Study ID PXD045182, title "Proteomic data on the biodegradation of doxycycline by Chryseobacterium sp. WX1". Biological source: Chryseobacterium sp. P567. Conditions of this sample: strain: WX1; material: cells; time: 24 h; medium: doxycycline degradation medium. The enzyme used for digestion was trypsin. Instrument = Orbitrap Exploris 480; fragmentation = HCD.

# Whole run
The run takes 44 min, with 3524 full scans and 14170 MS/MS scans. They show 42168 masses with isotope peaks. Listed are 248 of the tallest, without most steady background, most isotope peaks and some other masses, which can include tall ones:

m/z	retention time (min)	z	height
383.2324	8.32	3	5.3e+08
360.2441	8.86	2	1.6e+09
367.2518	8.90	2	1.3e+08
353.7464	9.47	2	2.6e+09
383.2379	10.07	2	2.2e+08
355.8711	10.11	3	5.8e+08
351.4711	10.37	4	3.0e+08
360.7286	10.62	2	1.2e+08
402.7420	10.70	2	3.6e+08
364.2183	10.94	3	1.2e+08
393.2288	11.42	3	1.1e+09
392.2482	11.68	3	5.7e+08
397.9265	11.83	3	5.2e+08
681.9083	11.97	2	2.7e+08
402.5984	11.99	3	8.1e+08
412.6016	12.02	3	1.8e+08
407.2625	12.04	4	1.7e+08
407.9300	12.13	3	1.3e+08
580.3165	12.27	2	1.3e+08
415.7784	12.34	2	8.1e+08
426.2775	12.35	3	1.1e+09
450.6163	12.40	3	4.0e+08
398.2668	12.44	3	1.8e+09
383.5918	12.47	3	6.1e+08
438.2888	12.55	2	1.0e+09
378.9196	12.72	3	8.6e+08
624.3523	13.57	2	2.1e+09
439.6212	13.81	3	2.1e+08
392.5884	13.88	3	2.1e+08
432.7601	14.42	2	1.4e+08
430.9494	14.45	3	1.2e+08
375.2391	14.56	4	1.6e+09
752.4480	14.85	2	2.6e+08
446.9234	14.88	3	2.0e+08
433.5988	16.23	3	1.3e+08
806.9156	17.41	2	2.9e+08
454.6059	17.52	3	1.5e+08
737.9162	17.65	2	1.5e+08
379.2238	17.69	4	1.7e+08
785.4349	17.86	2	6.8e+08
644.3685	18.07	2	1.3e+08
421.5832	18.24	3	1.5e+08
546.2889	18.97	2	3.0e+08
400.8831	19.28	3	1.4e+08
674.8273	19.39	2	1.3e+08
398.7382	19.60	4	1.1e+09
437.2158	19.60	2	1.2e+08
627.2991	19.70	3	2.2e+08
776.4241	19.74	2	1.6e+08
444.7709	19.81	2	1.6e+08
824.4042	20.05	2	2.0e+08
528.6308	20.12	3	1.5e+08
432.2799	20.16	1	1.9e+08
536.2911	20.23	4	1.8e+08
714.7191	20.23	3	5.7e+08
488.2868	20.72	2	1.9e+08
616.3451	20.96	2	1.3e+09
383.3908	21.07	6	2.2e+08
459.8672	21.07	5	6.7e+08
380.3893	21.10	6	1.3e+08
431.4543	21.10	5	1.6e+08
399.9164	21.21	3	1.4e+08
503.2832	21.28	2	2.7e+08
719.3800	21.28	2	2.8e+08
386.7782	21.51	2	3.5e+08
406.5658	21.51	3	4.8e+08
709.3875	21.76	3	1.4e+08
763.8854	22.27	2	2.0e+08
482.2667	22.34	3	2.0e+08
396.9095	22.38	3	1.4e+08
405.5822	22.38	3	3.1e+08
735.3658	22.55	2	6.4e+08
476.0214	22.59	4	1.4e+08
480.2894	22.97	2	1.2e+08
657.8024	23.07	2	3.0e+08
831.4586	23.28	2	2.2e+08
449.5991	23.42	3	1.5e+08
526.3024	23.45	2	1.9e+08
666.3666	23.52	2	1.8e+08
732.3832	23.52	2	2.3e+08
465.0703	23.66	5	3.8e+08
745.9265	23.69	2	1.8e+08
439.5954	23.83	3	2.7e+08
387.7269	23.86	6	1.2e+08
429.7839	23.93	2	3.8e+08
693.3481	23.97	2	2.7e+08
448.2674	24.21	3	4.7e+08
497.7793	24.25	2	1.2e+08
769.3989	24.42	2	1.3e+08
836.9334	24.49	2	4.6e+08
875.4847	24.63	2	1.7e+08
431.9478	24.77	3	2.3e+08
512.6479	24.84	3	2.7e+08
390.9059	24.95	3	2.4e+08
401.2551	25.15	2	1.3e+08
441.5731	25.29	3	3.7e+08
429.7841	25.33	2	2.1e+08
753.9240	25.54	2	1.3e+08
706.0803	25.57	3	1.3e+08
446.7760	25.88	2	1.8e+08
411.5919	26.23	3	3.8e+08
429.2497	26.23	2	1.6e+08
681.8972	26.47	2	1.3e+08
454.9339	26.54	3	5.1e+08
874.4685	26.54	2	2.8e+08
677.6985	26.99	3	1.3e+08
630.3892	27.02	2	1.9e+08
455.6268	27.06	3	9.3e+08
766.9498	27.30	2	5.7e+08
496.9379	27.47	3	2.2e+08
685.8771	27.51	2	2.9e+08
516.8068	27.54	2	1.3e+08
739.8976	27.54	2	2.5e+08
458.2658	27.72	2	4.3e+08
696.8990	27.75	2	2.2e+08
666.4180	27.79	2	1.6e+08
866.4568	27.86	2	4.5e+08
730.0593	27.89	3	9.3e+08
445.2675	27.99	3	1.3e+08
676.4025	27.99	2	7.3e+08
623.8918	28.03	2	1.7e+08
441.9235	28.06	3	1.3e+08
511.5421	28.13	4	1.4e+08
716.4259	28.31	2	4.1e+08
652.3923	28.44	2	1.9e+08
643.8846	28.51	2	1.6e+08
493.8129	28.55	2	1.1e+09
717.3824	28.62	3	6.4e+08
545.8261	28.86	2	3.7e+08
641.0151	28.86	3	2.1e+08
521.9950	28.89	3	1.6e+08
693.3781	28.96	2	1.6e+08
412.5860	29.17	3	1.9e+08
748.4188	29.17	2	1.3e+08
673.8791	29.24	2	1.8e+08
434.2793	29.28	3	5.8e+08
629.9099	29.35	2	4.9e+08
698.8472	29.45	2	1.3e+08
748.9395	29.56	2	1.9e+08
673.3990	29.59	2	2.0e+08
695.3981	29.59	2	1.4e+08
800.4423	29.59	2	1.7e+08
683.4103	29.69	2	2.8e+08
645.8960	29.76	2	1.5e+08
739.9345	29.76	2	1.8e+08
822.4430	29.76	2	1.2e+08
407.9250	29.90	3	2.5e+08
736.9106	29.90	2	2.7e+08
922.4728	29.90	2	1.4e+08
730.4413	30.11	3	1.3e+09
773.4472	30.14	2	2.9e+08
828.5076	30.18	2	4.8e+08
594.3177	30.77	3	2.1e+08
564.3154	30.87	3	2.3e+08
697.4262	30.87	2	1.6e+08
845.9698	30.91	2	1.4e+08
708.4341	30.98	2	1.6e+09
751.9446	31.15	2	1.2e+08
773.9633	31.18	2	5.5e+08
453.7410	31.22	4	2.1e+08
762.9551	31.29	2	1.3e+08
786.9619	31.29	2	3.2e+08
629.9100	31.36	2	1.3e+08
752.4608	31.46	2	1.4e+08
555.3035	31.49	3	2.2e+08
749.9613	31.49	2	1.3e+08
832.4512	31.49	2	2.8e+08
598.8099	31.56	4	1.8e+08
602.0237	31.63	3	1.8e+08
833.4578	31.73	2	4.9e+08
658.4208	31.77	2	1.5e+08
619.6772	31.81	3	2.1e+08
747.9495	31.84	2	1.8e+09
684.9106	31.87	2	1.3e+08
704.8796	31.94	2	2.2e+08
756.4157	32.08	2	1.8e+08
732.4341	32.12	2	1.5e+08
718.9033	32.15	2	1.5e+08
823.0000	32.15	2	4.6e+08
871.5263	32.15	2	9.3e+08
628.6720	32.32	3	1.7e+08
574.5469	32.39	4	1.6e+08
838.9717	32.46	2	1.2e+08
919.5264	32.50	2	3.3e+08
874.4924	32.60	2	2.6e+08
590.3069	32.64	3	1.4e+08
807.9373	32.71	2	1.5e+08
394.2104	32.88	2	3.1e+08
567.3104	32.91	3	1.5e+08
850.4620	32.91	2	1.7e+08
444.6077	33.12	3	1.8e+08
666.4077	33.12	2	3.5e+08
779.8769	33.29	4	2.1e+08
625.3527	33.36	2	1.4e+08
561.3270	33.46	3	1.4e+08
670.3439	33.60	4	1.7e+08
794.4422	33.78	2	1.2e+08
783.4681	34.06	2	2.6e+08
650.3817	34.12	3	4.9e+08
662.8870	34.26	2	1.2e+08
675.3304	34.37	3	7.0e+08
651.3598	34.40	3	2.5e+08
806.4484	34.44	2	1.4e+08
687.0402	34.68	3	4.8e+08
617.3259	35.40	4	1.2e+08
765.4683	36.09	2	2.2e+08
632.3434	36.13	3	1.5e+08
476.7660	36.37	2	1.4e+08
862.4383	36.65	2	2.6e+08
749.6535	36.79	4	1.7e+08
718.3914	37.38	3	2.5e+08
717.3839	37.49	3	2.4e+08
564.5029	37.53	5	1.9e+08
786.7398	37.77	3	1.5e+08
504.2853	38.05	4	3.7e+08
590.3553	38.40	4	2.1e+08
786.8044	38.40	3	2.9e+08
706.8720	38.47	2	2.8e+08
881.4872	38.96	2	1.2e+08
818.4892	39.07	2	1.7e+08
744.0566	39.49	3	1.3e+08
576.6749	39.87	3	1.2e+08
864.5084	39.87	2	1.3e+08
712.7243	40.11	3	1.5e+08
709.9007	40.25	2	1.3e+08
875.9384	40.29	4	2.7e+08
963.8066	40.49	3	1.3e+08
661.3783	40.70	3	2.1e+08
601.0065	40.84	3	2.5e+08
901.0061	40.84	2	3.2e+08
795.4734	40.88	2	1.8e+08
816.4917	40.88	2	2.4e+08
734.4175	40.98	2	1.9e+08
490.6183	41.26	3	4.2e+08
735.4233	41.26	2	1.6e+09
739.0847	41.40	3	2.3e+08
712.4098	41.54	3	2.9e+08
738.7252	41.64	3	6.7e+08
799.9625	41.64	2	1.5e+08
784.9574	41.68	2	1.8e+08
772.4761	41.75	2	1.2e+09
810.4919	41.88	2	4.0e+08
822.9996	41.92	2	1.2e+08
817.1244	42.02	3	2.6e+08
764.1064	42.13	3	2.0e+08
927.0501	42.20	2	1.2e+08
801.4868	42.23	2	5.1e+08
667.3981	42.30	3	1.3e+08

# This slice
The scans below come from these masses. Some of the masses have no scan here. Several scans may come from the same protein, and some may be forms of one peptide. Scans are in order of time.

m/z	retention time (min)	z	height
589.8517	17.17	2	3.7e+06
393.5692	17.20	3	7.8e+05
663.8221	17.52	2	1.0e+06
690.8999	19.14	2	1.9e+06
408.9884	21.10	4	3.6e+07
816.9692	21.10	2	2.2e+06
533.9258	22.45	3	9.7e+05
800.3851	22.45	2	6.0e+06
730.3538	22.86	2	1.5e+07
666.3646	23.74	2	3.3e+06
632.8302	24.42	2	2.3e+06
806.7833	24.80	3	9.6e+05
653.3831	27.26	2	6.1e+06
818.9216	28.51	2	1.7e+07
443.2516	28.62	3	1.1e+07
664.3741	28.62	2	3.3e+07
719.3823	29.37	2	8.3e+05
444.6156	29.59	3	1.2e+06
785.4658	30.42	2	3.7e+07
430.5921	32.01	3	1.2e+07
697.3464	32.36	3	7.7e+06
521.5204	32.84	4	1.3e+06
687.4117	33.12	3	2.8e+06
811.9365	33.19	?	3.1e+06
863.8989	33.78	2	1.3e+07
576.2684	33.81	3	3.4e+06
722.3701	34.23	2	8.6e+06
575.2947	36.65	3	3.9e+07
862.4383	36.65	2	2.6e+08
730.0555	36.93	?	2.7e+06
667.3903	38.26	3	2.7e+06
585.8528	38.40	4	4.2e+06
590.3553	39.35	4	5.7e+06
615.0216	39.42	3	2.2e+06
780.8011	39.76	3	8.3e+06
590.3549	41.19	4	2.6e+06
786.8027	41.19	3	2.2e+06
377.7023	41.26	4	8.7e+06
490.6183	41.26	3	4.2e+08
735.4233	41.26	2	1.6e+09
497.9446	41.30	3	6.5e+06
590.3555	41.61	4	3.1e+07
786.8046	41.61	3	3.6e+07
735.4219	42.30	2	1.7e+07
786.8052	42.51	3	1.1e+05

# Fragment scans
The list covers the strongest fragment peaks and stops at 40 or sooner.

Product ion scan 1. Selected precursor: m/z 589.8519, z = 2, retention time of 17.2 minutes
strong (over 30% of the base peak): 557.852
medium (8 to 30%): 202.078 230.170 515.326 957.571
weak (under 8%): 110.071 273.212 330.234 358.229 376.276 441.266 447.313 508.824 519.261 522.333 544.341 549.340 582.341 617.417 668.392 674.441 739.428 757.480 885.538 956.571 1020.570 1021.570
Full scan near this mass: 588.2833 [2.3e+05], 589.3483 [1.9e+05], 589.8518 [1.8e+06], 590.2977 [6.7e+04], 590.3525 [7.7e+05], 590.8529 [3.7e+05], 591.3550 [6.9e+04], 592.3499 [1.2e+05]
Suggested sequence: [TMT6plex]-QM[Oxidation]GGLAK[TMT6plex]
Estimated confidence: 90%
What each peak is: {"557.852": "prec-CH4SO++", "230.170": "intact tag", "757.480": "y6-CH4SO", "358.229": "b1", "330.234": "a1", "674.441": "y5", "376.276": "y1", "447.313": "y2", "668.392": "b5-CH4SO", "739.428": "b6-CH4SO", "441.266": "b2-CH4SO", "617.417": "y4"}

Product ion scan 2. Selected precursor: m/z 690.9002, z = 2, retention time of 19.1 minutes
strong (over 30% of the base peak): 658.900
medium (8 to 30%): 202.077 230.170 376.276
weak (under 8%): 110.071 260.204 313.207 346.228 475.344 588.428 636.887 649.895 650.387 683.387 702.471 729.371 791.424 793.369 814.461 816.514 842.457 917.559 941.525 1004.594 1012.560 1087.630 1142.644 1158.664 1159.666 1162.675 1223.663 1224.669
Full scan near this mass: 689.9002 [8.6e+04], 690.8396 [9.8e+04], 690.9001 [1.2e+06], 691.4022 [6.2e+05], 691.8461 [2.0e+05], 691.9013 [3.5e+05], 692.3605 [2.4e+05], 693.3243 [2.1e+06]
Suggested sequence: [TMT6plex]-M[Oxidation]STNNIVK[TMT6plex]
Estimated confidence: 90%
What each peak is: {"658.900": "prec-CH4SO++", "230.170": "intact tag", "376.276": "y1", "475.344": "y2", "842.457": "b6-CH4SO", "1004.594": "y7", "941.525": "b7-CH4SO", "917.559": "y6", "729.371": "b5-CH4SO", "816.514": "y5", "588.428": "y3", "702.471": "y4", "793.369": "b5"}

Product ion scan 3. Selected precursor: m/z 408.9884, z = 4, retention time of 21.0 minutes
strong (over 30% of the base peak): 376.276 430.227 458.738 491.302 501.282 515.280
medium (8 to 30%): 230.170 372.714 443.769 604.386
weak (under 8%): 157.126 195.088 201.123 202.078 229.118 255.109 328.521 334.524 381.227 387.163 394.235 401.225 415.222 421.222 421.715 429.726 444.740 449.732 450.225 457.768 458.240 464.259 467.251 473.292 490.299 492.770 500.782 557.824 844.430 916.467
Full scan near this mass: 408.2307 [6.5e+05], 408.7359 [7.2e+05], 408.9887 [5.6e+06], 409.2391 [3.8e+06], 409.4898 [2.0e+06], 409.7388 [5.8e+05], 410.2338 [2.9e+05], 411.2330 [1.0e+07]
Suggested sequence: DRDK[TMT6plex]DGILDK[TMT6plex]
Estimated confidence: 99%
What each peak is: {"458.738": "b6++", "491.302": "y2", "376.276": "y1", "430.227": "b5++", "515.280": "b7++", "604.386": "y3", "230.170": "intact tag", "372.714": "b4++", "450.225": "b6-NH3++", "473.292": "y2-H2O", "229.118": "internal LD", "255.109": "b2-NH3", "421.222": "b5-H2O++", "387.163": "b3", "421.715": "b5-NH3++", "916.467": "b6", "201.123": "internal LD-CO", "449.732": "b6-H2O++"}

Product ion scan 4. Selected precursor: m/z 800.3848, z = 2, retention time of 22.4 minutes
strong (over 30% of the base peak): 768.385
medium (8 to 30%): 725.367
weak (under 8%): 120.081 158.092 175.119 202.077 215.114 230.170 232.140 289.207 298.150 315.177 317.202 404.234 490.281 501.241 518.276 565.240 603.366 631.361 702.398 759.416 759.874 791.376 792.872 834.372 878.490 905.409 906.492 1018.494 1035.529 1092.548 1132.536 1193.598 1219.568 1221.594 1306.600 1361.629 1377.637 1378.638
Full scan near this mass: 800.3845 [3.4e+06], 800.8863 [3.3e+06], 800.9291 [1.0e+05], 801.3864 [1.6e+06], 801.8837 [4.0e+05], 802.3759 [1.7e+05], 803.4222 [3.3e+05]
Suggested sequence: [TMT6plex]-SSNLAGFEGEM[Oxidation]GR
Estimated confidence: 99%
What each peak is: {"768.385": "prec-CH4SO++", "230.170": "intact tag", "702.398": "b5", "518.276": "b3", "1035.529": "b8", "631.361": "b4", "501.241": "y5-CH4SO", "1221.594": "b10", "759.416": "b6", "905.409": "y9-CH4SO", "315.177": "y3-CH4SO", "878.490": "a7", "603.366": "a4", "1219.568": "y12-CH4SO", "834.372": "y8-CH4SO", "906.492": "b7", "1193.598": "a10", "317.202": "b1", "175.119": "y1", "791.376": "prec-H2O++", "120.081": "imm(F)", "232.140": "y2", "1092.548": "b9", "289.207": "a1", "1018.494": "b8-NH3", "158.092": "y1-NH3", "1132.536": "y11-CH4SO", "404.234": "b2", "565.240": "y5", "215.114": "y2-NH3", "490.281": "a3"}

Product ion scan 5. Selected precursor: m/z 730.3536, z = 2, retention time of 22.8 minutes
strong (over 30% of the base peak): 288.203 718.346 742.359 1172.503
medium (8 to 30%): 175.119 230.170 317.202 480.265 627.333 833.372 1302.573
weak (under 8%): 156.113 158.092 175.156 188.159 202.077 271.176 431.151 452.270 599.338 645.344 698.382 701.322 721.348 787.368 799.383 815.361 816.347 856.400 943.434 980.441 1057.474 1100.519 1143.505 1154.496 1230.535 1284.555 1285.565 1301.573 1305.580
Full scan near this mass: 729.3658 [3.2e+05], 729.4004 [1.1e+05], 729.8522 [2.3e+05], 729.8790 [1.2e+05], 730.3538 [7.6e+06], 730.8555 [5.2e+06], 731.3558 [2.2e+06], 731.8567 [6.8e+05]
Suggested sequence: [TMT6plex]-SYFN[Deamidated]GGSNDIR
Estimated confidence: 99%
What each peak is: {"288.203": "y2", "718.346": "y7", "742.359": "b4", "1172.503": "b9", "175.119": "y1", "230.170": "intact tag", "627.333": "b3", "317.202": "b1", "480.265": "b2", "833.372": "y8", "599.338": "a3", "452.270": "a2", "271.176": "y2-NH3", "980.441": "y9", "158.092": "y1-NH3", "721.348": "prec-H2O++", "799.383": "b5", "856.400": "b6", "1143.505": "y10", "943.434": "b7", "815.361": "y8-H2O", "1057.474": "b8", "816.347": "y8-NH3", "701.322": "y7-NH3", "1154.496": "b9-H2O"}

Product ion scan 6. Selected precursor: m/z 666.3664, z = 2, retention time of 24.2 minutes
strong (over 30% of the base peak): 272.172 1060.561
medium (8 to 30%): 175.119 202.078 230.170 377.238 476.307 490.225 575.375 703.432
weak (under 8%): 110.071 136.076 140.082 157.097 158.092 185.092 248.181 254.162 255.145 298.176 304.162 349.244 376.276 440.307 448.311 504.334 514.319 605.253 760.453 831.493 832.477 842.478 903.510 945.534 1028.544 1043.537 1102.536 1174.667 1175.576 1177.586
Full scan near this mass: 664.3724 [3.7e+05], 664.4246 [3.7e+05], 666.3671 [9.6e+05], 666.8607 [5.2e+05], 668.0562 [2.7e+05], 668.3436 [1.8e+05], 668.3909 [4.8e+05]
Suggested sequence: [TMT6plex]-FVVQGANDPR
Estimated confidence: 99%
What each peak is: {"272.172": "y2", "1060.561": "b8", "230.170": "intact tag", "175.119": "y1", "476.307": "b2", "575.375": "b3", "377.238": "b1", "703.432": "b4", "255.145": "y2-NH3", "831.493": "b6", "448.311": "a2", "760.453": "b5", "158.092": "y1-NH3", "254.162": "y2-H2O", "349.244": "a1", "945.534": "b7", "1043.537": "b8-NH3"}

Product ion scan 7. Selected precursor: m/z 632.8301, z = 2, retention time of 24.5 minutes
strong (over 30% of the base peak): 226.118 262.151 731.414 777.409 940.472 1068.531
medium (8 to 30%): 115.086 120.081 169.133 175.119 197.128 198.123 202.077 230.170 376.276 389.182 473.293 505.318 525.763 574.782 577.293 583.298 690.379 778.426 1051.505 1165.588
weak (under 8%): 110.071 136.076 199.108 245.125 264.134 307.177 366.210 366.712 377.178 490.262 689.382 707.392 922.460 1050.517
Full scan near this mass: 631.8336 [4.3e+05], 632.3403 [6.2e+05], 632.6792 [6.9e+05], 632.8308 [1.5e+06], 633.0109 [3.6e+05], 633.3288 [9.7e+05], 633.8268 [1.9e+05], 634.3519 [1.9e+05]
Suggested sequence: VPQYSLSLDSR
Estimated confidence: 99%
What each peak is: {"940.472": "y8", "262.151": "y2", "226.118": "internal PQ", "777.409": "y7", "1068.531": "y9", "577.293": "y5", "690.379": "y6", "1051.505": "y9-NH3", "169.133": "a2", "583.298": "y10++", "198.123": "internal PQ-CO", "389.182": "internal PQY", "197.128": "b2", "574.782": "y10-NH3++", "175.119": "y1", "525.763": "y9-H2O++", "1165.588": "y10", "1050.517": "y9-H2O", "307.177": "b3-H2O", "245.125": "y2-NH3", "490.262": "y4", "922.460": "y8-H2O", "377.178": "y3", "136.076": "imm(Y)"}

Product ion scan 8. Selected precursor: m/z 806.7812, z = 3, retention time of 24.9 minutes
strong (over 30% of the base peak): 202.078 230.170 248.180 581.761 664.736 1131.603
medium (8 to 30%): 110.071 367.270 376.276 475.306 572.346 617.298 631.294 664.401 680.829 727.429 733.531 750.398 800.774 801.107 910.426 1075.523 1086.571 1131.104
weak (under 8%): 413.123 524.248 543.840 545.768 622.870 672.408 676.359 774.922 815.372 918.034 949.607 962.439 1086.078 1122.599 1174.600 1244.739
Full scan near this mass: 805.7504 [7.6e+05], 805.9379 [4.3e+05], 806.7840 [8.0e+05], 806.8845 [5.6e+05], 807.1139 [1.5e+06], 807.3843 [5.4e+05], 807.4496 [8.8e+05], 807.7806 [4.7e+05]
Suggested sequence: [TMT6plex]-QSN[Ammonia-loss]DGTFLVTGHTDK[TMT6plex]K[TMT6plex]
Estimated confidence: 40%
Other candidates: [TMT6plex]-Q[Ammonia-loss]SNDGTFLVTGHTDK[TMT6plex]K[TMT6plex] (prob. 30%)
Same sequence; the site is what is uncertain.
What each peak is, taking the likeliest candidate: {"230.170": "intact tag", "367.270": "y2++", "110.071": "imm(H)", "801.107": "prec-NH3+++", "376.276": "y1", "1075.523": "b8", "800.774": "prec-H2O+++", "733.531": "y2", "572.346": "y6++", "475.306": "y4++", "622.870": "y7++", "1174.600": "b9", "543.840": "y5++", "672.408": "y8++", "949.607": "y4", "962.439": "b7", "815.372": "b6", "1244.739": "y7"}

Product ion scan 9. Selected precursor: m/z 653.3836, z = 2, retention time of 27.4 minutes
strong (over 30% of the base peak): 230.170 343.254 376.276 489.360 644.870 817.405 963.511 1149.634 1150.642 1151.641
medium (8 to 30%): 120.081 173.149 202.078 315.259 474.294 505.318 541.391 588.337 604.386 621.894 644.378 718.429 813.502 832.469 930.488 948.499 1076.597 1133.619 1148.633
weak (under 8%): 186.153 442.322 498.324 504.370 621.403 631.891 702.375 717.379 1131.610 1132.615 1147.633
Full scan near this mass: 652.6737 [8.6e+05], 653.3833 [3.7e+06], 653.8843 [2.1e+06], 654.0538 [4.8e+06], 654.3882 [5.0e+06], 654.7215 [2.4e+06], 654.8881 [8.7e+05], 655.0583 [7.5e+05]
Suggested sequence: [TMT6plex]-MNLNDLK[TMT6plex]
Estimated confidence: 75%
Other candidates: [TMT6plex]-MLNNDLK[TMT6plex] (prob. 10%)
The peaks leave doubt about the order of one residue pair.
What each peak is, taking the likeliest candidate: {"230.170": "intact tag", "817.405": "b5", "489.360": "y2", "376.276": "y1", "644.870": "prec-NH3++", "718.429": "y4", "813.502": "y5-H2O", "930.488": "b6", "588.337": "b3", "604.386": "y3", "644.378": "prec-H2O++", "702.375": "b4"}

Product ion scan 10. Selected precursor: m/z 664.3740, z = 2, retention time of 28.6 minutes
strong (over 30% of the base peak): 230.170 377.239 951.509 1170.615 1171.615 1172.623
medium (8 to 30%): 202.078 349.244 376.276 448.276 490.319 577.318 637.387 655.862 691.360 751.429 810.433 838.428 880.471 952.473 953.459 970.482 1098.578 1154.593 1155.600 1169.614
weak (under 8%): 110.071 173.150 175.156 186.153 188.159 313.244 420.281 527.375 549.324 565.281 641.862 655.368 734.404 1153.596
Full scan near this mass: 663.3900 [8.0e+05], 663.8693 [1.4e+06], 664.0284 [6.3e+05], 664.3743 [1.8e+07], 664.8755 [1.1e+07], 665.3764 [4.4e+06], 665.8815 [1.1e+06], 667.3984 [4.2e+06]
Suggested sequence: [TMT6plex]-FAENFNK[TMT6plex]
Estimated confidence: 99%
What each peak is: {"230.170": "intact tag", "377.239": "b1", "951.509": "y6", "655.862": "prec-NH3++", "577.318": "b3", "751.429": "y4", "691.360": "b4", "448.276": "b2", "490.319": "y2", "376.276": "y1", "349.244": "a1", "880.471": "y5", "637.387": "y3", "838.428": "b5", "952.473": "b6", "810.433": "a5", "549.324": "a3", "655.368": "prec-H2O++", "420.281": "a2", "734.404": "y4-NH3"}

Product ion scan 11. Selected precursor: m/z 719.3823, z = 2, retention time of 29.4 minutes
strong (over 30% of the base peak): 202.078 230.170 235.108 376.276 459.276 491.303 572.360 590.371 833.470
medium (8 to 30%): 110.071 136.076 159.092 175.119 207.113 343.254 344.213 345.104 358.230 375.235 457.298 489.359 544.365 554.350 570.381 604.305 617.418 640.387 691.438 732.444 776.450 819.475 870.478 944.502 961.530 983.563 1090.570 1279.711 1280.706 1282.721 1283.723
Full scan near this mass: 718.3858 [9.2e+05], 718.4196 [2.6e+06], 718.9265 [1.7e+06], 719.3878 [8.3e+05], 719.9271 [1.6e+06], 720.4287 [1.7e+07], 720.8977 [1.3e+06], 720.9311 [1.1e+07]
Suggested sequence: YAIEQGWVDK[TMT6plex]
Estimated confidence: 99%
What each peak is: {"376.276": "y1", "230.170": "intact tag", "572.360": "y3-H2O", "833.470": "y5", "491.303": "y2", "590.371": "y3", "235.108": "b2", "136.076": "imm(Y)", "776.450": "y4", "207.113": "a2", "944.502": "y6-NH3", "1090.570": "y7", "961.530": "y6", "159.092": "imm(W)"}

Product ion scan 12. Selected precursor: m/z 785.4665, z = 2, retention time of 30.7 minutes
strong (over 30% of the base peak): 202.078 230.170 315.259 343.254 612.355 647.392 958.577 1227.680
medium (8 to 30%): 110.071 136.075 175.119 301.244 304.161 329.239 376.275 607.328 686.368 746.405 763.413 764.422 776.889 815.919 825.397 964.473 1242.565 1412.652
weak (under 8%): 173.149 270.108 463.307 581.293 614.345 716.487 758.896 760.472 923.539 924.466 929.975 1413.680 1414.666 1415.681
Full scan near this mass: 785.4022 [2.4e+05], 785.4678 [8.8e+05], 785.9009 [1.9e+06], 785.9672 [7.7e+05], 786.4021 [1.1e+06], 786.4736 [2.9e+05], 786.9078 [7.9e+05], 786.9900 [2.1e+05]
Suggested sequence: [TMT6plex]-LPGDPTLPSSK[TMT6plex]
Estimated confidence: 90%
What each peak is: {"230.170": "intact tag", "647.392": "y4", "343.254": "b1", "958.577": "y7", "612.355": "b4", "315.259": "a1", "1227.680": "y10", "376.275": "y1", "923.539": "b7", "270.108": "internal PGD", "760.472": "y5", "463.307": "y2", "614.345": "y10++", "581.293": "internal PGDPTL"}

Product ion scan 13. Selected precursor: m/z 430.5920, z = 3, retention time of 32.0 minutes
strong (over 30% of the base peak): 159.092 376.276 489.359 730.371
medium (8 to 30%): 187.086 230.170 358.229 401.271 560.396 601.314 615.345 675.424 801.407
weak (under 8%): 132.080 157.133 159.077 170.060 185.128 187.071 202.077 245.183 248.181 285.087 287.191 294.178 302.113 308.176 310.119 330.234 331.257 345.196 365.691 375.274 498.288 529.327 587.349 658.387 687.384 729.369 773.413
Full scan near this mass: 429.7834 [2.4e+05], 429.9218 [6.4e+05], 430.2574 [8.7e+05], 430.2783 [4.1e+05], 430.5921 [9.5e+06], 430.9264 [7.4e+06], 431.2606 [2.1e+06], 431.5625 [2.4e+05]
Suggested sequence: [TMT6plex]-GAAWDALK[TMT6plex]
Estimated confidence: 99%
What each peak is: {"376.276": "y1", "730.371": "b5", "489.359": "y2", "159.092": "imm(W)", "358.229": "b2", "560.396": "y3", "230.170": "intact tag", "615.345": "b4", "801.407": "b6", "401.271": "a3", "675.424": "y4", "157.133": "internal AL-CO", "587.349": "a4", "159.077": "internal DA-CO", "330.234": "a2", "287.191": "b1", "302.113": "internal WD", "245.183": "y2++", "185.128": "internal AL", "773.413": "a6", "187.071": "internal DA"}

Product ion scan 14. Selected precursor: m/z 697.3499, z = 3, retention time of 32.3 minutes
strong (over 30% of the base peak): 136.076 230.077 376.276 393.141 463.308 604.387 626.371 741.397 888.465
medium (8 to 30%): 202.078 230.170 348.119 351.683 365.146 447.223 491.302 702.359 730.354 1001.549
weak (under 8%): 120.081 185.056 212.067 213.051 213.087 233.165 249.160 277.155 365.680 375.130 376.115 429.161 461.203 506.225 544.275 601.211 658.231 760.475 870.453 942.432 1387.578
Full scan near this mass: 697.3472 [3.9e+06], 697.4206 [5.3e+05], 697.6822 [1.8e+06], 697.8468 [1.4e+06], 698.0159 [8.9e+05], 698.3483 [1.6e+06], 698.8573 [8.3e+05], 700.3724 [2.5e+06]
Suggested sequence: [TMT6plex]-GC[Carbamidomethyl]PWPDTDGDGVIDK[TMT6plex]
Estimated confidence: 90%
Other candidates: [TMT6plex]-GC[Carbamidomethyl]PWPDTDGDGVLDK[TMT6plex] (prob. 10%)
Leucine and isoleucine cannot be told apart here.
What each peak is, taking the likeliest candidate: {"230.077": "internal GDG", "376.276": "y1", "604.387": "y3", "730.354": "b4", "230.170": "intact tag", "491.302": "y2", "702.359": "a4", "447.223": "b2", "1387.578": "b11", "942.432": "b6", "760.475": "y5", "601.211": "internal PDTDGD", "429.161": "internal PDTD", "544.275": "b3"}

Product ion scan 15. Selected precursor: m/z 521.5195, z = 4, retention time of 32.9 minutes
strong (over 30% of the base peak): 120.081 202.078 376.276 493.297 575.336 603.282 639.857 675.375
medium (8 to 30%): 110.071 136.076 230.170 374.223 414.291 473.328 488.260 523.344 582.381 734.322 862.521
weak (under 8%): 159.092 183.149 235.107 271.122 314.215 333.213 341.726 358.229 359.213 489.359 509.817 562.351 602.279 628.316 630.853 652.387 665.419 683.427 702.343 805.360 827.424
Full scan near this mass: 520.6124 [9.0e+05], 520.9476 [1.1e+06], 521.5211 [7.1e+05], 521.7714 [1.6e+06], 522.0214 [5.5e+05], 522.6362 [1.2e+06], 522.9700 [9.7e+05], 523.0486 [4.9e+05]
Suggested sequence: [TMT6plex]-EEDMAEMRPIEFK[TMT6plex]
Estimated confidence: 99%
What each peak is: {"603.282": "b3", "376.276": "y1", "639.857": "y8++", "675.375": "y9++", "120.081": "imm(F)", "575.336": "y7++", "734.322": "b4", "230.170": "intact tag", "523.344": "y2", "862.521": "y5", "488.260": "b2", "359.213": "b1", "652.387": "y3", "630.853": "y8-H2O++", "805.360": "b5", "509.817": "y6++"}

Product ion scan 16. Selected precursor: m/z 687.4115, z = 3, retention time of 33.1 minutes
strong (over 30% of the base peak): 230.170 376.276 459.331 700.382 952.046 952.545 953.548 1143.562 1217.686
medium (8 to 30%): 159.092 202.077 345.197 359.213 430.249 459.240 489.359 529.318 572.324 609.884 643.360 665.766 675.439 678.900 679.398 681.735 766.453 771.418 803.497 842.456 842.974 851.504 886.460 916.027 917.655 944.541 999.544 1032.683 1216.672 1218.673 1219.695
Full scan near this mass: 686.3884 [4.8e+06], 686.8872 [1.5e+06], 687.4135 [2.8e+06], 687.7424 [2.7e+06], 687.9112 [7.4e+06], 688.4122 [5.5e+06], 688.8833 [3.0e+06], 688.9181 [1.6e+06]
Suggested sequence: [TMT6plex]-EAVNGAAWDALK[TMT6plex]K[TMT6plex]
Estimated confidence: 98%
What each peak is: {"459.331": "y4++", "230.170": "intact tag", "376.276": "y1", "700.382": "b5", "1143.562": "b9", "359.213": "b1", "842.456": "b7", "771.418": "b6", "430.249": "b2", "766.453": "y10++", "529.318": "b3", "159.092": "imm(W)", "851.504": "y12++", "681.735": "prec-NH3+++", "609.884": "y6++", "643.360": "b4", "1032.683": "y5", "842.974": "b12++", "917.655": "y4"}

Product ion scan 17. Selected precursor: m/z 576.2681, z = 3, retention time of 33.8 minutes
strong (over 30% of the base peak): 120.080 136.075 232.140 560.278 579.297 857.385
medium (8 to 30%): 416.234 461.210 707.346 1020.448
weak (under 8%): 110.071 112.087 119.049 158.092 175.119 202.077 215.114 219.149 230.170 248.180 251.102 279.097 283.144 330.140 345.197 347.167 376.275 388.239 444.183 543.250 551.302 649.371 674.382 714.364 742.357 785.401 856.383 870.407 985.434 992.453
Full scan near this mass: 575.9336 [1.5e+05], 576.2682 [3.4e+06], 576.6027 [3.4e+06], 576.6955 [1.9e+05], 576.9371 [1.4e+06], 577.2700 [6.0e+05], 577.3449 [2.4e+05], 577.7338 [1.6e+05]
Suggested sequence: [TMT6plex]-DAYYDYFVNDGR
Estimated confidence: 99%
What each peak is: {"136.075": "imm(Y)", "857.385": "b5", "120.080": "imm(F)", "579.297": "b3", "560.278": "y5", "232.140": "y2", "707.346": "y6", "461.210": "y4", "416.234": "b2", "1020.448": "b6", "742.357": "b4", "551.302": "a3", "345.197": "b1", "870.407": "y7", "279.097": "internal YD", "175.119": "y1", "230.170": "intact tag", "444.183": "y4-NH3", "251.102": "internal YD-CO", "158.092": "y1-NH3", "388.239": "a2", "985.434": "y8", "992.453": "a6", "347.167": "y3", "714.364": "a4", "215.114": "y2-NH3", "330.140": "y3-NH3", "543.250": "y5-NH3", "112.087": "imm(R-NH3)"}

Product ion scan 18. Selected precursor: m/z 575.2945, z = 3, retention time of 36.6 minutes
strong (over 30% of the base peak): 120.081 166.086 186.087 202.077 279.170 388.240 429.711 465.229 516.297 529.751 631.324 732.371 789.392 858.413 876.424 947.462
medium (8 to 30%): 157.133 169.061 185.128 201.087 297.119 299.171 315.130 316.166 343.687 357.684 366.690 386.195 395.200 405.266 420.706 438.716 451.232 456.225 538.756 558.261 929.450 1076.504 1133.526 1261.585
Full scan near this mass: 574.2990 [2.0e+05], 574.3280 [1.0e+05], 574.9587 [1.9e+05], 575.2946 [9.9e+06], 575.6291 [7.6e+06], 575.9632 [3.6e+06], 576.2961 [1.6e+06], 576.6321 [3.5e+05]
Suggested sequence: [TMT6plex]-SAQDTGSAEGQIALF
Estimated confidence: 99%
What each peak is: {"120.081": "imm(F)", "631.324": "b4", "166.086": "y1", "516.297": "b3", "876.424": "b7", "858.413": "b7-H2O", "789.392": "b6", "388.240": "b2", "186.087": "internal GQ", "947.462": "b8", "732.371": "b5", "279.170": "y2", "1261.585": "b11", "201.087": "internal AE", "1076.504": "b9", "315.130": "internal AQD", "929.450": "b8-H2O", "157.133": "internal IA-CO", "185.128": "internal IA", "1133.526": "b10", "299.171": "internal GQI"}

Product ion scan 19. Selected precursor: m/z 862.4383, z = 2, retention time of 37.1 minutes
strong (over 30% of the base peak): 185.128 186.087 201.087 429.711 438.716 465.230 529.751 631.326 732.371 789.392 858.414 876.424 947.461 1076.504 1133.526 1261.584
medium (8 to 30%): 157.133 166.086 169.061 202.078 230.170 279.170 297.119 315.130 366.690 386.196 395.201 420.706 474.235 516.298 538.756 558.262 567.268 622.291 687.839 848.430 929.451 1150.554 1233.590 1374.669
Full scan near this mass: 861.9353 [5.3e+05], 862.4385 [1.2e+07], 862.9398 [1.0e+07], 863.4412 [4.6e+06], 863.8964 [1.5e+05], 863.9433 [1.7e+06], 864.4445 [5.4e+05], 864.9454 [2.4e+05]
The same neutral mass as scan 18, at another charge. Shared peaks include scan 18's b6, b7, b8, b9, b10, b11, y1 and y2.
Suggested sequence: [TMT6plex]-SAQDTGSAEGQIALF
Estimated confidence: 99%
What each peak is: {"1261.584": "b11", "947.461": "b8", "876.424": "b7", "1076.504": "b9", "631.326": "b4", "858.414": "b7-H2O", "789.392": "b6", "1133.526": "b10", "186.087": "internal GQ", "732.371": "b5", "201.087": "internal AE", "185.128": "internal IA", "157.133": "internal IA-CO", "516.298": "b3", "929.451": "b8-H2O", "279.170": "y2", "315.130": "internal AQD", "1233.590": "a11", "1374.669": "b12", "848.430": "a7", "166.086": "y1", "230.170": "intact tag"}

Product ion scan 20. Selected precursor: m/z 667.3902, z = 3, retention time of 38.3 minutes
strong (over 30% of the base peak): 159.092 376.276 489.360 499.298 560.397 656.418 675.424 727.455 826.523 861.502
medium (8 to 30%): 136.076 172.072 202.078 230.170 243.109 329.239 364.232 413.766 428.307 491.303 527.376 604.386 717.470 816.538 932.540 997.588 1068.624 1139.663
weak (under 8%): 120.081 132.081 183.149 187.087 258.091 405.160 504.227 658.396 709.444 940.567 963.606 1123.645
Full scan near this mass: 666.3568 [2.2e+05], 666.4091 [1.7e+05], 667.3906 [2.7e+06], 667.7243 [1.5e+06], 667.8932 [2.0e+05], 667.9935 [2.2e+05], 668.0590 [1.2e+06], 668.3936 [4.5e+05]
Against scan 13, this peptide measures about 710.39 Da heavier. Recurring here: that scan's y1, y2, y3 and y4. Moved by the same mass: scan 13's b1 to 997.588 (b8 here), b2 to 1068.624 (b9 here).
Suggested sequence: [TMT6plex]-VVVEAVNGAAWDALK[TMT6plex]
Estimated confidence: 99%
What each peak is: {"675.424": "y4", "727.455": "b5", "159.092": "imm(W)", "376.276": "y1", "489.360": "y2", "560.397": "y3", "826.523": "b6", "656.418": "b4", "861.502": "y5", "230.170": "intact tag", "1139.663": "b10", "527.376": "b3", "1068.624": "b9", "172.072": "internal NG", "428.307": "b2", "932.540": "y6", "997.588": "b8", "329.239": "b1", "243.109": "internal NGA", "940.567": "b7", "709.444": "b5-H2O", "658.396": "y4-NH3"}

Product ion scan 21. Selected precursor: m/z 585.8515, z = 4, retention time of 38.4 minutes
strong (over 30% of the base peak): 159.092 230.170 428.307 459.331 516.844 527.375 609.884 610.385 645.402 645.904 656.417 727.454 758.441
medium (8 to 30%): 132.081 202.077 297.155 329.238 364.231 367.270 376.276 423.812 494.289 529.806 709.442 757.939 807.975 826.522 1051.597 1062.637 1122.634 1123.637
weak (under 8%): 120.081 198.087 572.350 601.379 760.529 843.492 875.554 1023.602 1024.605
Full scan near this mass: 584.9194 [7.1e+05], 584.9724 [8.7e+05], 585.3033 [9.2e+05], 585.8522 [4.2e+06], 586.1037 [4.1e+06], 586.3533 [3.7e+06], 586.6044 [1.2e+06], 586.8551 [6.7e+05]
Compared with scan 16, this peptide measures about 280.16 Da heavier. Recurring here: scan 16's y1, y4++ and y6++. Shifted by that mass: that scan's b6 to 1051.597 (b9 here), b7 to 1122.634 (b10 here).
Suggested sequence: [TMT6plex]-VVVEAVN[Ammonia-loss]GAAWDALK[TMT6plex]K[TMT6plex]
Estimated confidence: 75%
What each peak is: {"727.454": "b5", "656.417": "b4", "516.844": "y5++", "610.385": "y6++ 13C", "459.331": "y4++", "645.904": "y7++ 13C", "159.092": "imm(W)", "609.884": "y6++", "230.170": "intact tag", "645.402": "y7++", "527.375": "b3", "428.307": "b2", "376.276": "y1", "757.939": "y10++", "423.812": "y3++", "329.238": "b1", "367.270": "y2++", "1051.597": "b9", "1123.637": "b10 13C", "1122.634": "b10", "826.522": "b6", "1024.605": "a9 13C", "1023.602": "a9"}

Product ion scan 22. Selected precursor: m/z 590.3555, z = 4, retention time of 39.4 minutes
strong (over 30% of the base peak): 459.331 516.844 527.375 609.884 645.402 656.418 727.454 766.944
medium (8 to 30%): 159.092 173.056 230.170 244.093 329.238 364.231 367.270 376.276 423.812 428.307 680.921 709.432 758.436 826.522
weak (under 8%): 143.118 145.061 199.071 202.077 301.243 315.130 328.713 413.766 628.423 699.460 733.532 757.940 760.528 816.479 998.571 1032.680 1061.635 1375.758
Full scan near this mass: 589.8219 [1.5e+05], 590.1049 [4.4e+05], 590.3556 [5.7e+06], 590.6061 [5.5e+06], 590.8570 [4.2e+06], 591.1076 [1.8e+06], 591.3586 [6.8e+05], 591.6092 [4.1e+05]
Against scan 16, the neutral mass is about 298.18 Da heavier. Shared peaks include that scan's y1, y4++, y5 and y6++. Shifted by that mass: that scan's b5 to 998.571 (b8 here).
Suggested sequence: [TMT6plex]-VVVEAVN[Deamidated]GAAWDALK[TMT6plex]K[TMT6plex]
Estimated confidence: 99%
What each peak is: {"727.454": "b5", "656.418": "b4", "766.944": "y10++", "609.884": "y6++", "459.331": "y4++", "516.844": "y5++", "645.402": "y7++", "527.375": "b3", "709.432": "y9++", "428.307": "b2", "826.522": "b6", "159.092": "imm(W)", "680.921": "y8++", "230.170": "intact tag", "244.093": "internal N[Deamidated]GA", "376.276": "y1", "329.238": "b1", "423.812": "y3++", "367.270": "y2++", "173.056": "internal N[Deamidated]G", "758.436": "y10-NH3++", "145.061": "internal N[Deamidated]G-CO", "315.130": "internal N[Deamidated]GAA", "816.479": "y11++", "1032.680": "y5", "699.460": "a5", "733.532": "y2", "628.423": "a4", "998.571": "b8", "757.940": "y10-H2O++", "301.243": "a1"}

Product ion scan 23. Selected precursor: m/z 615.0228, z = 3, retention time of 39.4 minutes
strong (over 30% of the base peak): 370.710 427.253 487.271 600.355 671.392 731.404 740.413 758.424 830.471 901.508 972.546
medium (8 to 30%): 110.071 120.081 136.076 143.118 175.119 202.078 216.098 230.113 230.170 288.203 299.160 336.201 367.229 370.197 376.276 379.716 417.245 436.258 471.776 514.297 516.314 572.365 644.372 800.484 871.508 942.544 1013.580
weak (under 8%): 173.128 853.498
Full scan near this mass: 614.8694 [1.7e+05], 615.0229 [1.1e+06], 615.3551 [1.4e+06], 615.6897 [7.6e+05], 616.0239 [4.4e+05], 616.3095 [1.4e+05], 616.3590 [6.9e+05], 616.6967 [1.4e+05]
Suggested sequence: [TMT6plex]-GEALASIAAVSQVELR
Estimated confidence: 99%
What each peak is: {"758.424": "b6", "740.413": "b6-H2O", "731.404": "y6", "901.508": "y8", "972.546": "y9", "671.392": "b5", "830.471": "y7", "600.355": "b4", "487.271": "b3", "288.203": "y2", "175.119": "y1", "516.314": "y4", "644.372": "y5", "230.170": "intact tag", "942.544": "b8", "871.508": "b7", "1013.580": "b9", "417.245": "y3", "216.098": "internal SQ", "853.498": "b7-H2O"}

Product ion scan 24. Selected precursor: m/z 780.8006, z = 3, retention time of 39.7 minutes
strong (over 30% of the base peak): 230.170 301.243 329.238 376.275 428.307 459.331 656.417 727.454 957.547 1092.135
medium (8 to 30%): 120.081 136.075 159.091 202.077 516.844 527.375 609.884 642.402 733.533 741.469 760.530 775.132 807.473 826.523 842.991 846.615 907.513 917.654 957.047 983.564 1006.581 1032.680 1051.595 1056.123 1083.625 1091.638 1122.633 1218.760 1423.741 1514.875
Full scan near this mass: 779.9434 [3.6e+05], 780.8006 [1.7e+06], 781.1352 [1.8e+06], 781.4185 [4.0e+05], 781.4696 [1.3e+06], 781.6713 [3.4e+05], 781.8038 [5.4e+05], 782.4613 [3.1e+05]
Compared with scan 22, the neutral mass is about 18.01 Da lighter. Recurring here: scan 22's b5, b6, y1, y2, y4++, y5, y5++ and y6++. Shifted by that mass, divided by the ion's charge: scan 22's y11++ to 807.473.
Suggested sequence: [TMT6plex]-VVVEAVN[Ammonia-loss]GAAWDALK[TMT6plex]K[TMT6plex]
Estimated confidence: 70%
What each peak is: {"230.170": "intact tag", "459.331": "y4++", "329.238": "b1", "428.307": "b2", "957.547": "y14++ 13C", "376.275": "y1", "656.417": "b4", "301.243": "a1", "727.454": "b5", "527.375": "b3", "957.047": "y14++", "159.091": "imm(W)", "1006.581": "y15++", "1032.680": "y5", "1122.633": "b10", "907.513": "y13++", "1423.741": "b12", "842.991": "y12++", "733.533": "y2", "917.654": "y4", "1051.595": "b9", "609.884": "y6++", "1218.760": "y6", "807.473": "y11++", "846.615": "y3", "516.844": "y5++", "775.132": "prec-NH3+++", "826.523": "b6", "1514.875": "y10"}

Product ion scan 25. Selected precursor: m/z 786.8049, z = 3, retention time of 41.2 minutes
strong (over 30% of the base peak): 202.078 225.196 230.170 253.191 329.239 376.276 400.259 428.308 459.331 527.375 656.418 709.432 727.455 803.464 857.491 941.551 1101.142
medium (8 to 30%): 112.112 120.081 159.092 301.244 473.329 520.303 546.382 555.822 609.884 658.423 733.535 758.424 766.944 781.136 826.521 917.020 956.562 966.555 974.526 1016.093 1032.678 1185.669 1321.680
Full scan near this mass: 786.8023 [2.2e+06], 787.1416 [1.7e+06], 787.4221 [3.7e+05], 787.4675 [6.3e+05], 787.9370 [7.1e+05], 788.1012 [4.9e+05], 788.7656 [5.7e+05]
Same neutral mass as scan 22, in a different charge state, but 2 min later. Recurring here: that scan's b6, y1, y2, y4++, y5, y6++, y9++ and y10++.
Suggested sequence: [TMT6plex]-VVVEAVN[Deamidated]GAAWDALK[TMT6plex]K[TMT6plex]
Estimated confidence: 99%
What each peak is: {"230.170": "intact tag", "459.331": "y4++", "376.276": "y1", "329.239": "b1", "709.432": "y9++", "656.418": "b4", "428.308": "b2", "941.551": "b7", "727.455": "b5", "527.375": "b3", "301.244": "a1", "1032.678": "y5", "609.884": "y6++", "159.092": "imm(W)", "766.944": "y10++", "781.136": "prec-NH3+++", "733.535": "y2", "826.521": "b6"}

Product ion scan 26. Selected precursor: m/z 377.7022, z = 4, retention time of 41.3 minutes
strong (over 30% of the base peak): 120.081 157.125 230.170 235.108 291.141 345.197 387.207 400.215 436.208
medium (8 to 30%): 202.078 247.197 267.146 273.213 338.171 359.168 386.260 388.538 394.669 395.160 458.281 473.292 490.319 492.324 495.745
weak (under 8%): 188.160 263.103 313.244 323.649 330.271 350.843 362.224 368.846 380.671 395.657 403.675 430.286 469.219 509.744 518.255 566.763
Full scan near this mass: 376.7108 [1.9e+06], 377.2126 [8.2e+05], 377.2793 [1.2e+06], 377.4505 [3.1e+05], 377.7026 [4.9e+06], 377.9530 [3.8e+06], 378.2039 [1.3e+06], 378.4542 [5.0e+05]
Suggested sequence: [TMT6plex]-DILFDFNK[TMT6plex] plus a calcium ion in place of two protons (+37.947 Da), site not determined
Estimated confidence: 90%
What each peak is: {"230.170": "intact tag", "120.081": "imm(F)", "345.197": "b1", "490.319": "y2", "458.281": "b2", "473.292": "y2-NH3", "430.286": "a2", "469.219": "y5++"}

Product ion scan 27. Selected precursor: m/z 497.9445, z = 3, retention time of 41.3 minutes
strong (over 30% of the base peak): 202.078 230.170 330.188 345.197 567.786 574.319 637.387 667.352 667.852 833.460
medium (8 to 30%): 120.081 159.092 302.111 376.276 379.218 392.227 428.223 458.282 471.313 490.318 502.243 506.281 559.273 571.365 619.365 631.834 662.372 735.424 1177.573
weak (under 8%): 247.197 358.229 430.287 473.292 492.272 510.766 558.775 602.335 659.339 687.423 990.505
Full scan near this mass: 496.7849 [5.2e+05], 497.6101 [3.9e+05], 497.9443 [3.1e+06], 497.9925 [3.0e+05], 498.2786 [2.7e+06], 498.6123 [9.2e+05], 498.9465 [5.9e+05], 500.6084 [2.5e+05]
Relative to scan 26, the neutral mass is about 15.97 Da lighter. The peaks in common include that scan's b1, b2 and y2.
Suggested sequence: [TMT6plex]-DILFDFNK[TMT6plex] + a sodium ion in place of a proton (+21.982 Da) (site open)
Estimated confidence: 90%
What each peak is: {"230.170": "intact tag", "637.387": "y3", "574.319": "y7++", "345.197": "b1", "376.276": "y1", "120.081": "imm(F)", "458.282": "b2", "571.365": "b3", "490.318": "y2", "473.292": "y2-NH3", "430.287": "a2", "492.272": "prec-NH3+++"}

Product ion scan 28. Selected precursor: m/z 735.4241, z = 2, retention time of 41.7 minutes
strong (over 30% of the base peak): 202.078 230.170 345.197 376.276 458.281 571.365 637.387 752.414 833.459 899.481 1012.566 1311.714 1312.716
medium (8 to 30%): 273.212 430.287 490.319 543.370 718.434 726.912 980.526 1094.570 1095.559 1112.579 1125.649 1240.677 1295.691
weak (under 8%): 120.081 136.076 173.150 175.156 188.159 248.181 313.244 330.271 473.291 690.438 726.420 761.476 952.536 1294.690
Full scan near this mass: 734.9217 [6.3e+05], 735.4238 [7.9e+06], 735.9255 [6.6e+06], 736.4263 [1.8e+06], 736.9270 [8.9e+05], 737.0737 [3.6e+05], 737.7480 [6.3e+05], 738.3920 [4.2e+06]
Against scan 27, the neutral mass is about 21.98 Da lighter. Shared peaks include scan 27's b1, b2, b3, y1, y2 and y3.
Suggested sequence: [TMT6plex]-DILFDFNK[TMT6plex]
Estimated confidence: 99%
What each peak is: {"230.170": "intact tag", "345.197": "b1", "833.459": "b5", "637.387": "y3", "458.281": "b2", "571.365": "b3", "899.481": "y5", "752.414": "y4", "1012.566": "y6", "376.276": "y1", "430.287": "a2", "490.319": "y2", "718.434": "b4", "1125.649": "y7", "980.526": "b6", "1094.570": "b7", "726.912": "prec-NH3++", "543.370": "a3", "726.420": "prec-H2O++", "690.438": "a4", "120.081": "imm(F)", "952.536": "a6", "473.291": "y2-NH3"}

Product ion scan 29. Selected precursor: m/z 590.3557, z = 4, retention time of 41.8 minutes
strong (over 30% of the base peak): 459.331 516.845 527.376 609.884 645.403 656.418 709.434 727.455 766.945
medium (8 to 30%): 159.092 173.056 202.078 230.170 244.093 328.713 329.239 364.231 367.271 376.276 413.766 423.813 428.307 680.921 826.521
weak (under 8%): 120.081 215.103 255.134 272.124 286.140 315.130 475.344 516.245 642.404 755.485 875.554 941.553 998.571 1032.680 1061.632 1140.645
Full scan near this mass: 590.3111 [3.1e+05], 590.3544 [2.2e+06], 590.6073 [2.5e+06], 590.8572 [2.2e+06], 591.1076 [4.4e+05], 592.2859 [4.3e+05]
The same precursor as scan 22, but 2 min later. Shared peaks include that scan's y4++, y5, y5++, y6++, y7++, y8++, y9++ and y10++.
Suggested sequence: [TMT6plex]-VVVEAVN[Deamidated]GAAWDALK[TMT6plex]K[TMT6plex]
Estimated confidence: 99%
What each peak is: {"727.455": "b5", "656.418": "b4", "609.884": "y6++", "516.845": "y5++", "459.331": "y4++", "645.403": "y7++", "766.945": "y10++", "709.434": "y9++", "527.376": "b3", "159.092": "imm(W)", "376.276": "y1", "230.170": "intact tag", "428.307": "b2", "423.813": "y3++", "244.093": "internal N[Deamidated]GA", "826.521": "b6", "680.921": "y8++", "367.271": "y2++", "329.239": "b1", "173.056": "internal N[Deamidated]G", "998.571": "b8", "272.124": "internal VN[Deamidated]G", "215.103": "internal VN[Deamidated]", "286.140": "internal AVN[Deamidated]", "1032.680": "y5", "941.553": "b7", "1140.645": "b10", "315.130": "internal N[Deamidated]GAA"}

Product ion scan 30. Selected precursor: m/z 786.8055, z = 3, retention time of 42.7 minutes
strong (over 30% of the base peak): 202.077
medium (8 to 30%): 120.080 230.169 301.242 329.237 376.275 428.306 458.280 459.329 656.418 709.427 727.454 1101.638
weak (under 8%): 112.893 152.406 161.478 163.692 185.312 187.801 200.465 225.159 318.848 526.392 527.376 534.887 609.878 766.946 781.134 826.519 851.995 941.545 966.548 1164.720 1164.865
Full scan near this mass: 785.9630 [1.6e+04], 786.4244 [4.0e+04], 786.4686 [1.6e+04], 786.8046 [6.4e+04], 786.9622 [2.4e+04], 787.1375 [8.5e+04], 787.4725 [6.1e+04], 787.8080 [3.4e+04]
The same neutral mass as scan 29, at another charge. Recurring here: that scan's b5, b6, b7, y1, y4++, y6++, y9++ and y10++.
Suggested sequence: [TMT6plex]-VVVEAVN[Deamidated]GAAWDALK[TMT6plex]K[TMT6plex]
Estimated confidence: 99%
What each peak is: {"230.169": "intact tag", "376.275": "y1", "459.329": "y4++", "428.306": "b2", "329.237": "b1", "709.427": "y9++", "301.242": "a1", "656.418": "b4", "727.454": "b5", "851.995": "y12++", "826.519": "b6", "941.545": "b7", "766.946": "y10++", "527.376": "b3", "609.878": "y6++", "781.134": "prec-NH3+++"}

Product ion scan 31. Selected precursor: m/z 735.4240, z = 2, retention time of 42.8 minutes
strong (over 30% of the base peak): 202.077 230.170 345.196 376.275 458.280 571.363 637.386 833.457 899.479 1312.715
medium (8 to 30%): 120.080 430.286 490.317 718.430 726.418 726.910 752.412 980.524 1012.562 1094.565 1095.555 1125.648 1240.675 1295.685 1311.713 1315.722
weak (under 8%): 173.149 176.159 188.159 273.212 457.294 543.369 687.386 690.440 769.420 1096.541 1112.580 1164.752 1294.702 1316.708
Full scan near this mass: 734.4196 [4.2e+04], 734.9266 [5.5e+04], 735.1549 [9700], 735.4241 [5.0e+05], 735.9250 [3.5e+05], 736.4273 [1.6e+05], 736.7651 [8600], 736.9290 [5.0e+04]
The same precursor as scan 28. Recurring here: that scan's b7, y1, y2, y3, y4, y5, y6 and y7.
Suggested sequence: [TMT6plex]-DILFDFNK[TMT6plex]
Estimated confidence: 99%
What each peak is: {"345.196": "b1", "230.170": "intact tag", "833.457": "b5", "458.280": "b2", "637.386": "y3", "571.363": "b3", "899.479": "y5", "376.275": "y1", "1012.562": "y6", "1125.648": "y7", "490.317": "y2", "752.412": "y4", "430.286": "a2", "718.430": "b4", "980.524": "b6", "1094.565": "b7", "726.910": "prec-NH3++", "726.418": "prec-H2O++", "120.080": "imm(F)", "543.369": "a3", "690.440": "a4"}

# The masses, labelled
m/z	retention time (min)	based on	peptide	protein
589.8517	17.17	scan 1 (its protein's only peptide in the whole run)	[TMT6plex]-QM[Oxidation]GGLAK[TMT6plex]	NADH dehydrogenase (A0A0N0IUM5) (rests on one peptide)
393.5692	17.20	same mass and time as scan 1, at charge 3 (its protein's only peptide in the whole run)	[TMT6plex]-QM[Oxidation]GGLAK[TMT6plex]	NADH dehydrogenase (A0A0N0IUM5) (rests on one peptide)
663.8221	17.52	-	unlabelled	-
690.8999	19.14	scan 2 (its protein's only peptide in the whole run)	[TMT6plex]-M[Oxidation]STNNIVK[TMT6plex]	PorT family protein (A0A411DPB4) (rests on one peptide)
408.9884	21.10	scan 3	DRDK[TMT6plex]DGILDK[TMT6plex]	OmpA family protein (A0A411DNB2)
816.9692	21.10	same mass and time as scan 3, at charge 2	DRDK[TMT6plex]DGILDK[TMT6plex]	OmpA family protein (A0A411DNB2)
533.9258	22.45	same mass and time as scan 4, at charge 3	[TMT6plex]-SSNLAGFEGEM[Oxidation]GR	chorismate mutase (A0A411DT62)
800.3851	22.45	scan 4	[TMT6plex]-SSNLAGFEGEM[Oxidation]GR	chorismate mutase (A0A411DT62)
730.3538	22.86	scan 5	[TMT6plex]-SYFN[Deamidated]GGSNDIR	Outer membrane protein assembly factor (A0A411DTM6)
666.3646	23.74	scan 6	[TMT6plex]-FVVQGANDPR	S9 family peptidase (A0A411DM74)
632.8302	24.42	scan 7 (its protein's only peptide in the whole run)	VPQYSLSLDSR	ppnK (rests on one peptide)
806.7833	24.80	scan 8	[TMT6plex]-QSN[Ammonia-loss]DGTFLVTGHTDK[TMT6plex]K[TMT6plex] (only a guess)	OmpA family protein (A0A411DNB2), if the peptide is right
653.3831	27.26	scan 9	[TMT6plex]-MNLNDLK[TMT6plex] (uncertain)	chorismate mutase (A0A411DT62), if the peptide is right
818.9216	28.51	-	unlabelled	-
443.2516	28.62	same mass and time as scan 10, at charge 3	[TMT6plex]-FAENFNK[TMT6plex]	S9 family peptidase (A0A411DM74)
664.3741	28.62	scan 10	[TMT6plex]-FAENFNK[TMT6plex]	S9 family peptidase (A0A411DM74)
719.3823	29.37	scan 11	YAIEQGWVDK[TMT6plex]	S9 family peptidase (A0A411DM74)
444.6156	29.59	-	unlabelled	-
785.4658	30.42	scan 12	[TMT6plex]-LPGDPTLPSSK[TMT6plex]	S9 family peptidase (A0A411DM74)
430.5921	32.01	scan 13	[TMT6plex]-GAAWDALK[TMT6plex]	OmpA family protein (A0A411DNB2)
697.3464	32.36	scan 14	[TMT6plex]-GC[Carbamidomethyl]PWPDTDGDGVIDK[TMT6plex]	OmpA family protein (A0A411DNB2)
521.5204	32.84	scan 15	[TMT6plex]-EEDMAEMRPIEFK[TMT6plex]	S9 family peptidase (A0A411DM74)
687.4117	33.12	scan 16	[TMT6plex]-EAVNGAAWDALK[TMT6plex]K[TMT6plex]	OmpA family protein (A0A411DNB2)
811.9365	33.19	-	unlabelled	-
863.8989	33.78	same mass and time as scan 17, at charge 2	[TMT6plex]-DAYYDYFVNDGR	Outer membrane protein assembly factor (A0A411DTM6)
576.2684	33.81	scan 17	[TMT6plex]-DAYYDYFVNDGR	Outer membrane protein assembly factor (A0A411DTM6)
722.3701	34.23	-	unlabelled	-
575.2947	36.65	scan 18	[TMT6plex]-SAQDTGSAEGQIALF	rpsO
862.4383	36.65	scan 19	[TMT6plex]-SAQDTGSAEGQIALF	rpsO
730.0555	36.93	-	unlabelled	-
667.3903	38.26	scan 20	[TMT6plex]-VVVEAVNGAAWDALK[TMT6plex]	OmpA family protein (A0A411DNB2)
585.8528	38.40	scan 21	[TMT6plex]-VVVEAVN[Ammonia-loss]GAAWDALK[TMT6plex]K[TMT6plex] (uncertain)	OmpA family protein (A0A411DNB2), if the peptide is right
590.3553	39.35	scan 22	[TMT6plex]-VVVEAVN[Deamidated]GAAWDALK[TMT6plex]K[TMT6plex]	OmpA family protein (A0A411DNB2)
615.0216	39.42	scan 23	[TMT6plex]-GEALASIAAVSQVELR	mutL
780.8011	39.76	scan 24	[TMT6plex]-VVVEAVN[Ammonia-loss]GAAWDALK[TMT6plex]K[TMT6plex] (uncertain)	OmpA family protein (A0A411DNB2), if the peptide is right
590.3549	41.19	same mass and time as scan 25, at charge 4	[TMT6plex]-VVVEAVN[Deamidated]GAAWDALK[TMT6plex]K[TMT6plex]	OmpA family protein (A0A411DNB2)
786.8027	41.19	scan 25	[TMT6plex]-VVVEAVN[Deamidated]GAAWDALK[TMT6plex]K[TMT6plex]	OmpA family protein (A0A411DNB2)
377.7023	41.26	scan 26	[TMT6plex]-DILFDFNK[TMT6plex] with a calcium ion in place of two protons (+37.947 Da) (unlocalised)	OmpA family protein (A0A411DNB2)
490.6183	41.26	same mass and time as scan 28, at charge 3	[TMT6plex]-DILFDFNK[TMT6plex]	OmpA family protein (A0A411DNB2)
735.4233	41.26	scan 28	[TMT6plex]-DILFDFNK[TMT6plex]	OmpA family protein (A0A411DNB2)
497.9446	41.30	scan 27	[TMT6plex]-DILFDFNK[TMT6plex] with a sodium ion in place of a proton (+21.982 Da); the site is not settled	OmpA family protein (A0A411DNB2)
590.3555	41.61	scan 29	[TMT6plex]-VVVEAVN[Deamidated]GAAWDALK[TMT6plex]K[TMT6plex]	OmpA family protein (A0A411DNB2)
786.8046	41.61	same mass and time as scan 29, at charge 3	[TMT6plex]-VVVEAVN[Deamidated]GAAWDALK[TMT6plex]K[TMT6plex]	OmpA family protein (A0A411DNB2)
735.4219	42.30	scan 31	[TMT6plex]-DILFDFNK[TMT6plex]	OmpA family protein (A0A411DNB2)
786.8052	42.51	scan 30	[TMT6plex]-VVVEAVN[Deamidated]GAAWDALK[TMT6plex]K[TMT6plex]	OmpA family protein (A0A411DNB2)

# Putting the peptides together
- Scans 3, 13, 14, 16, 20, 22, 25, 26, 27, 28, 29, 30 and 31: 7 peptides of OmpA family protein (EU348_11990, A0A411DNB2, Chryseobacterium indologenes). These scans cover residues 231-240, 282-296, 358-365 and 458-473 of its 503 residues. Scans 8, 21 and 24 may belong here too.
- Scans 5 and 17: 2 peptides of Outer membrane protein assembly factor (EU348_22005, A0A411DTM6, Chryseobacterium indologenes). These scans cover residues 537-548 and 726-736 of its 869 residues.
- Scans 6, 10, 11, 12 and 15: 5 peptides of S9 family peptidase (EU348_09810, A0A411DM74, Chryseobacterium indologenes). These scans cover residues 29-39, 400-412, 505-514, 603-612 and 661-667 of its 667 residues.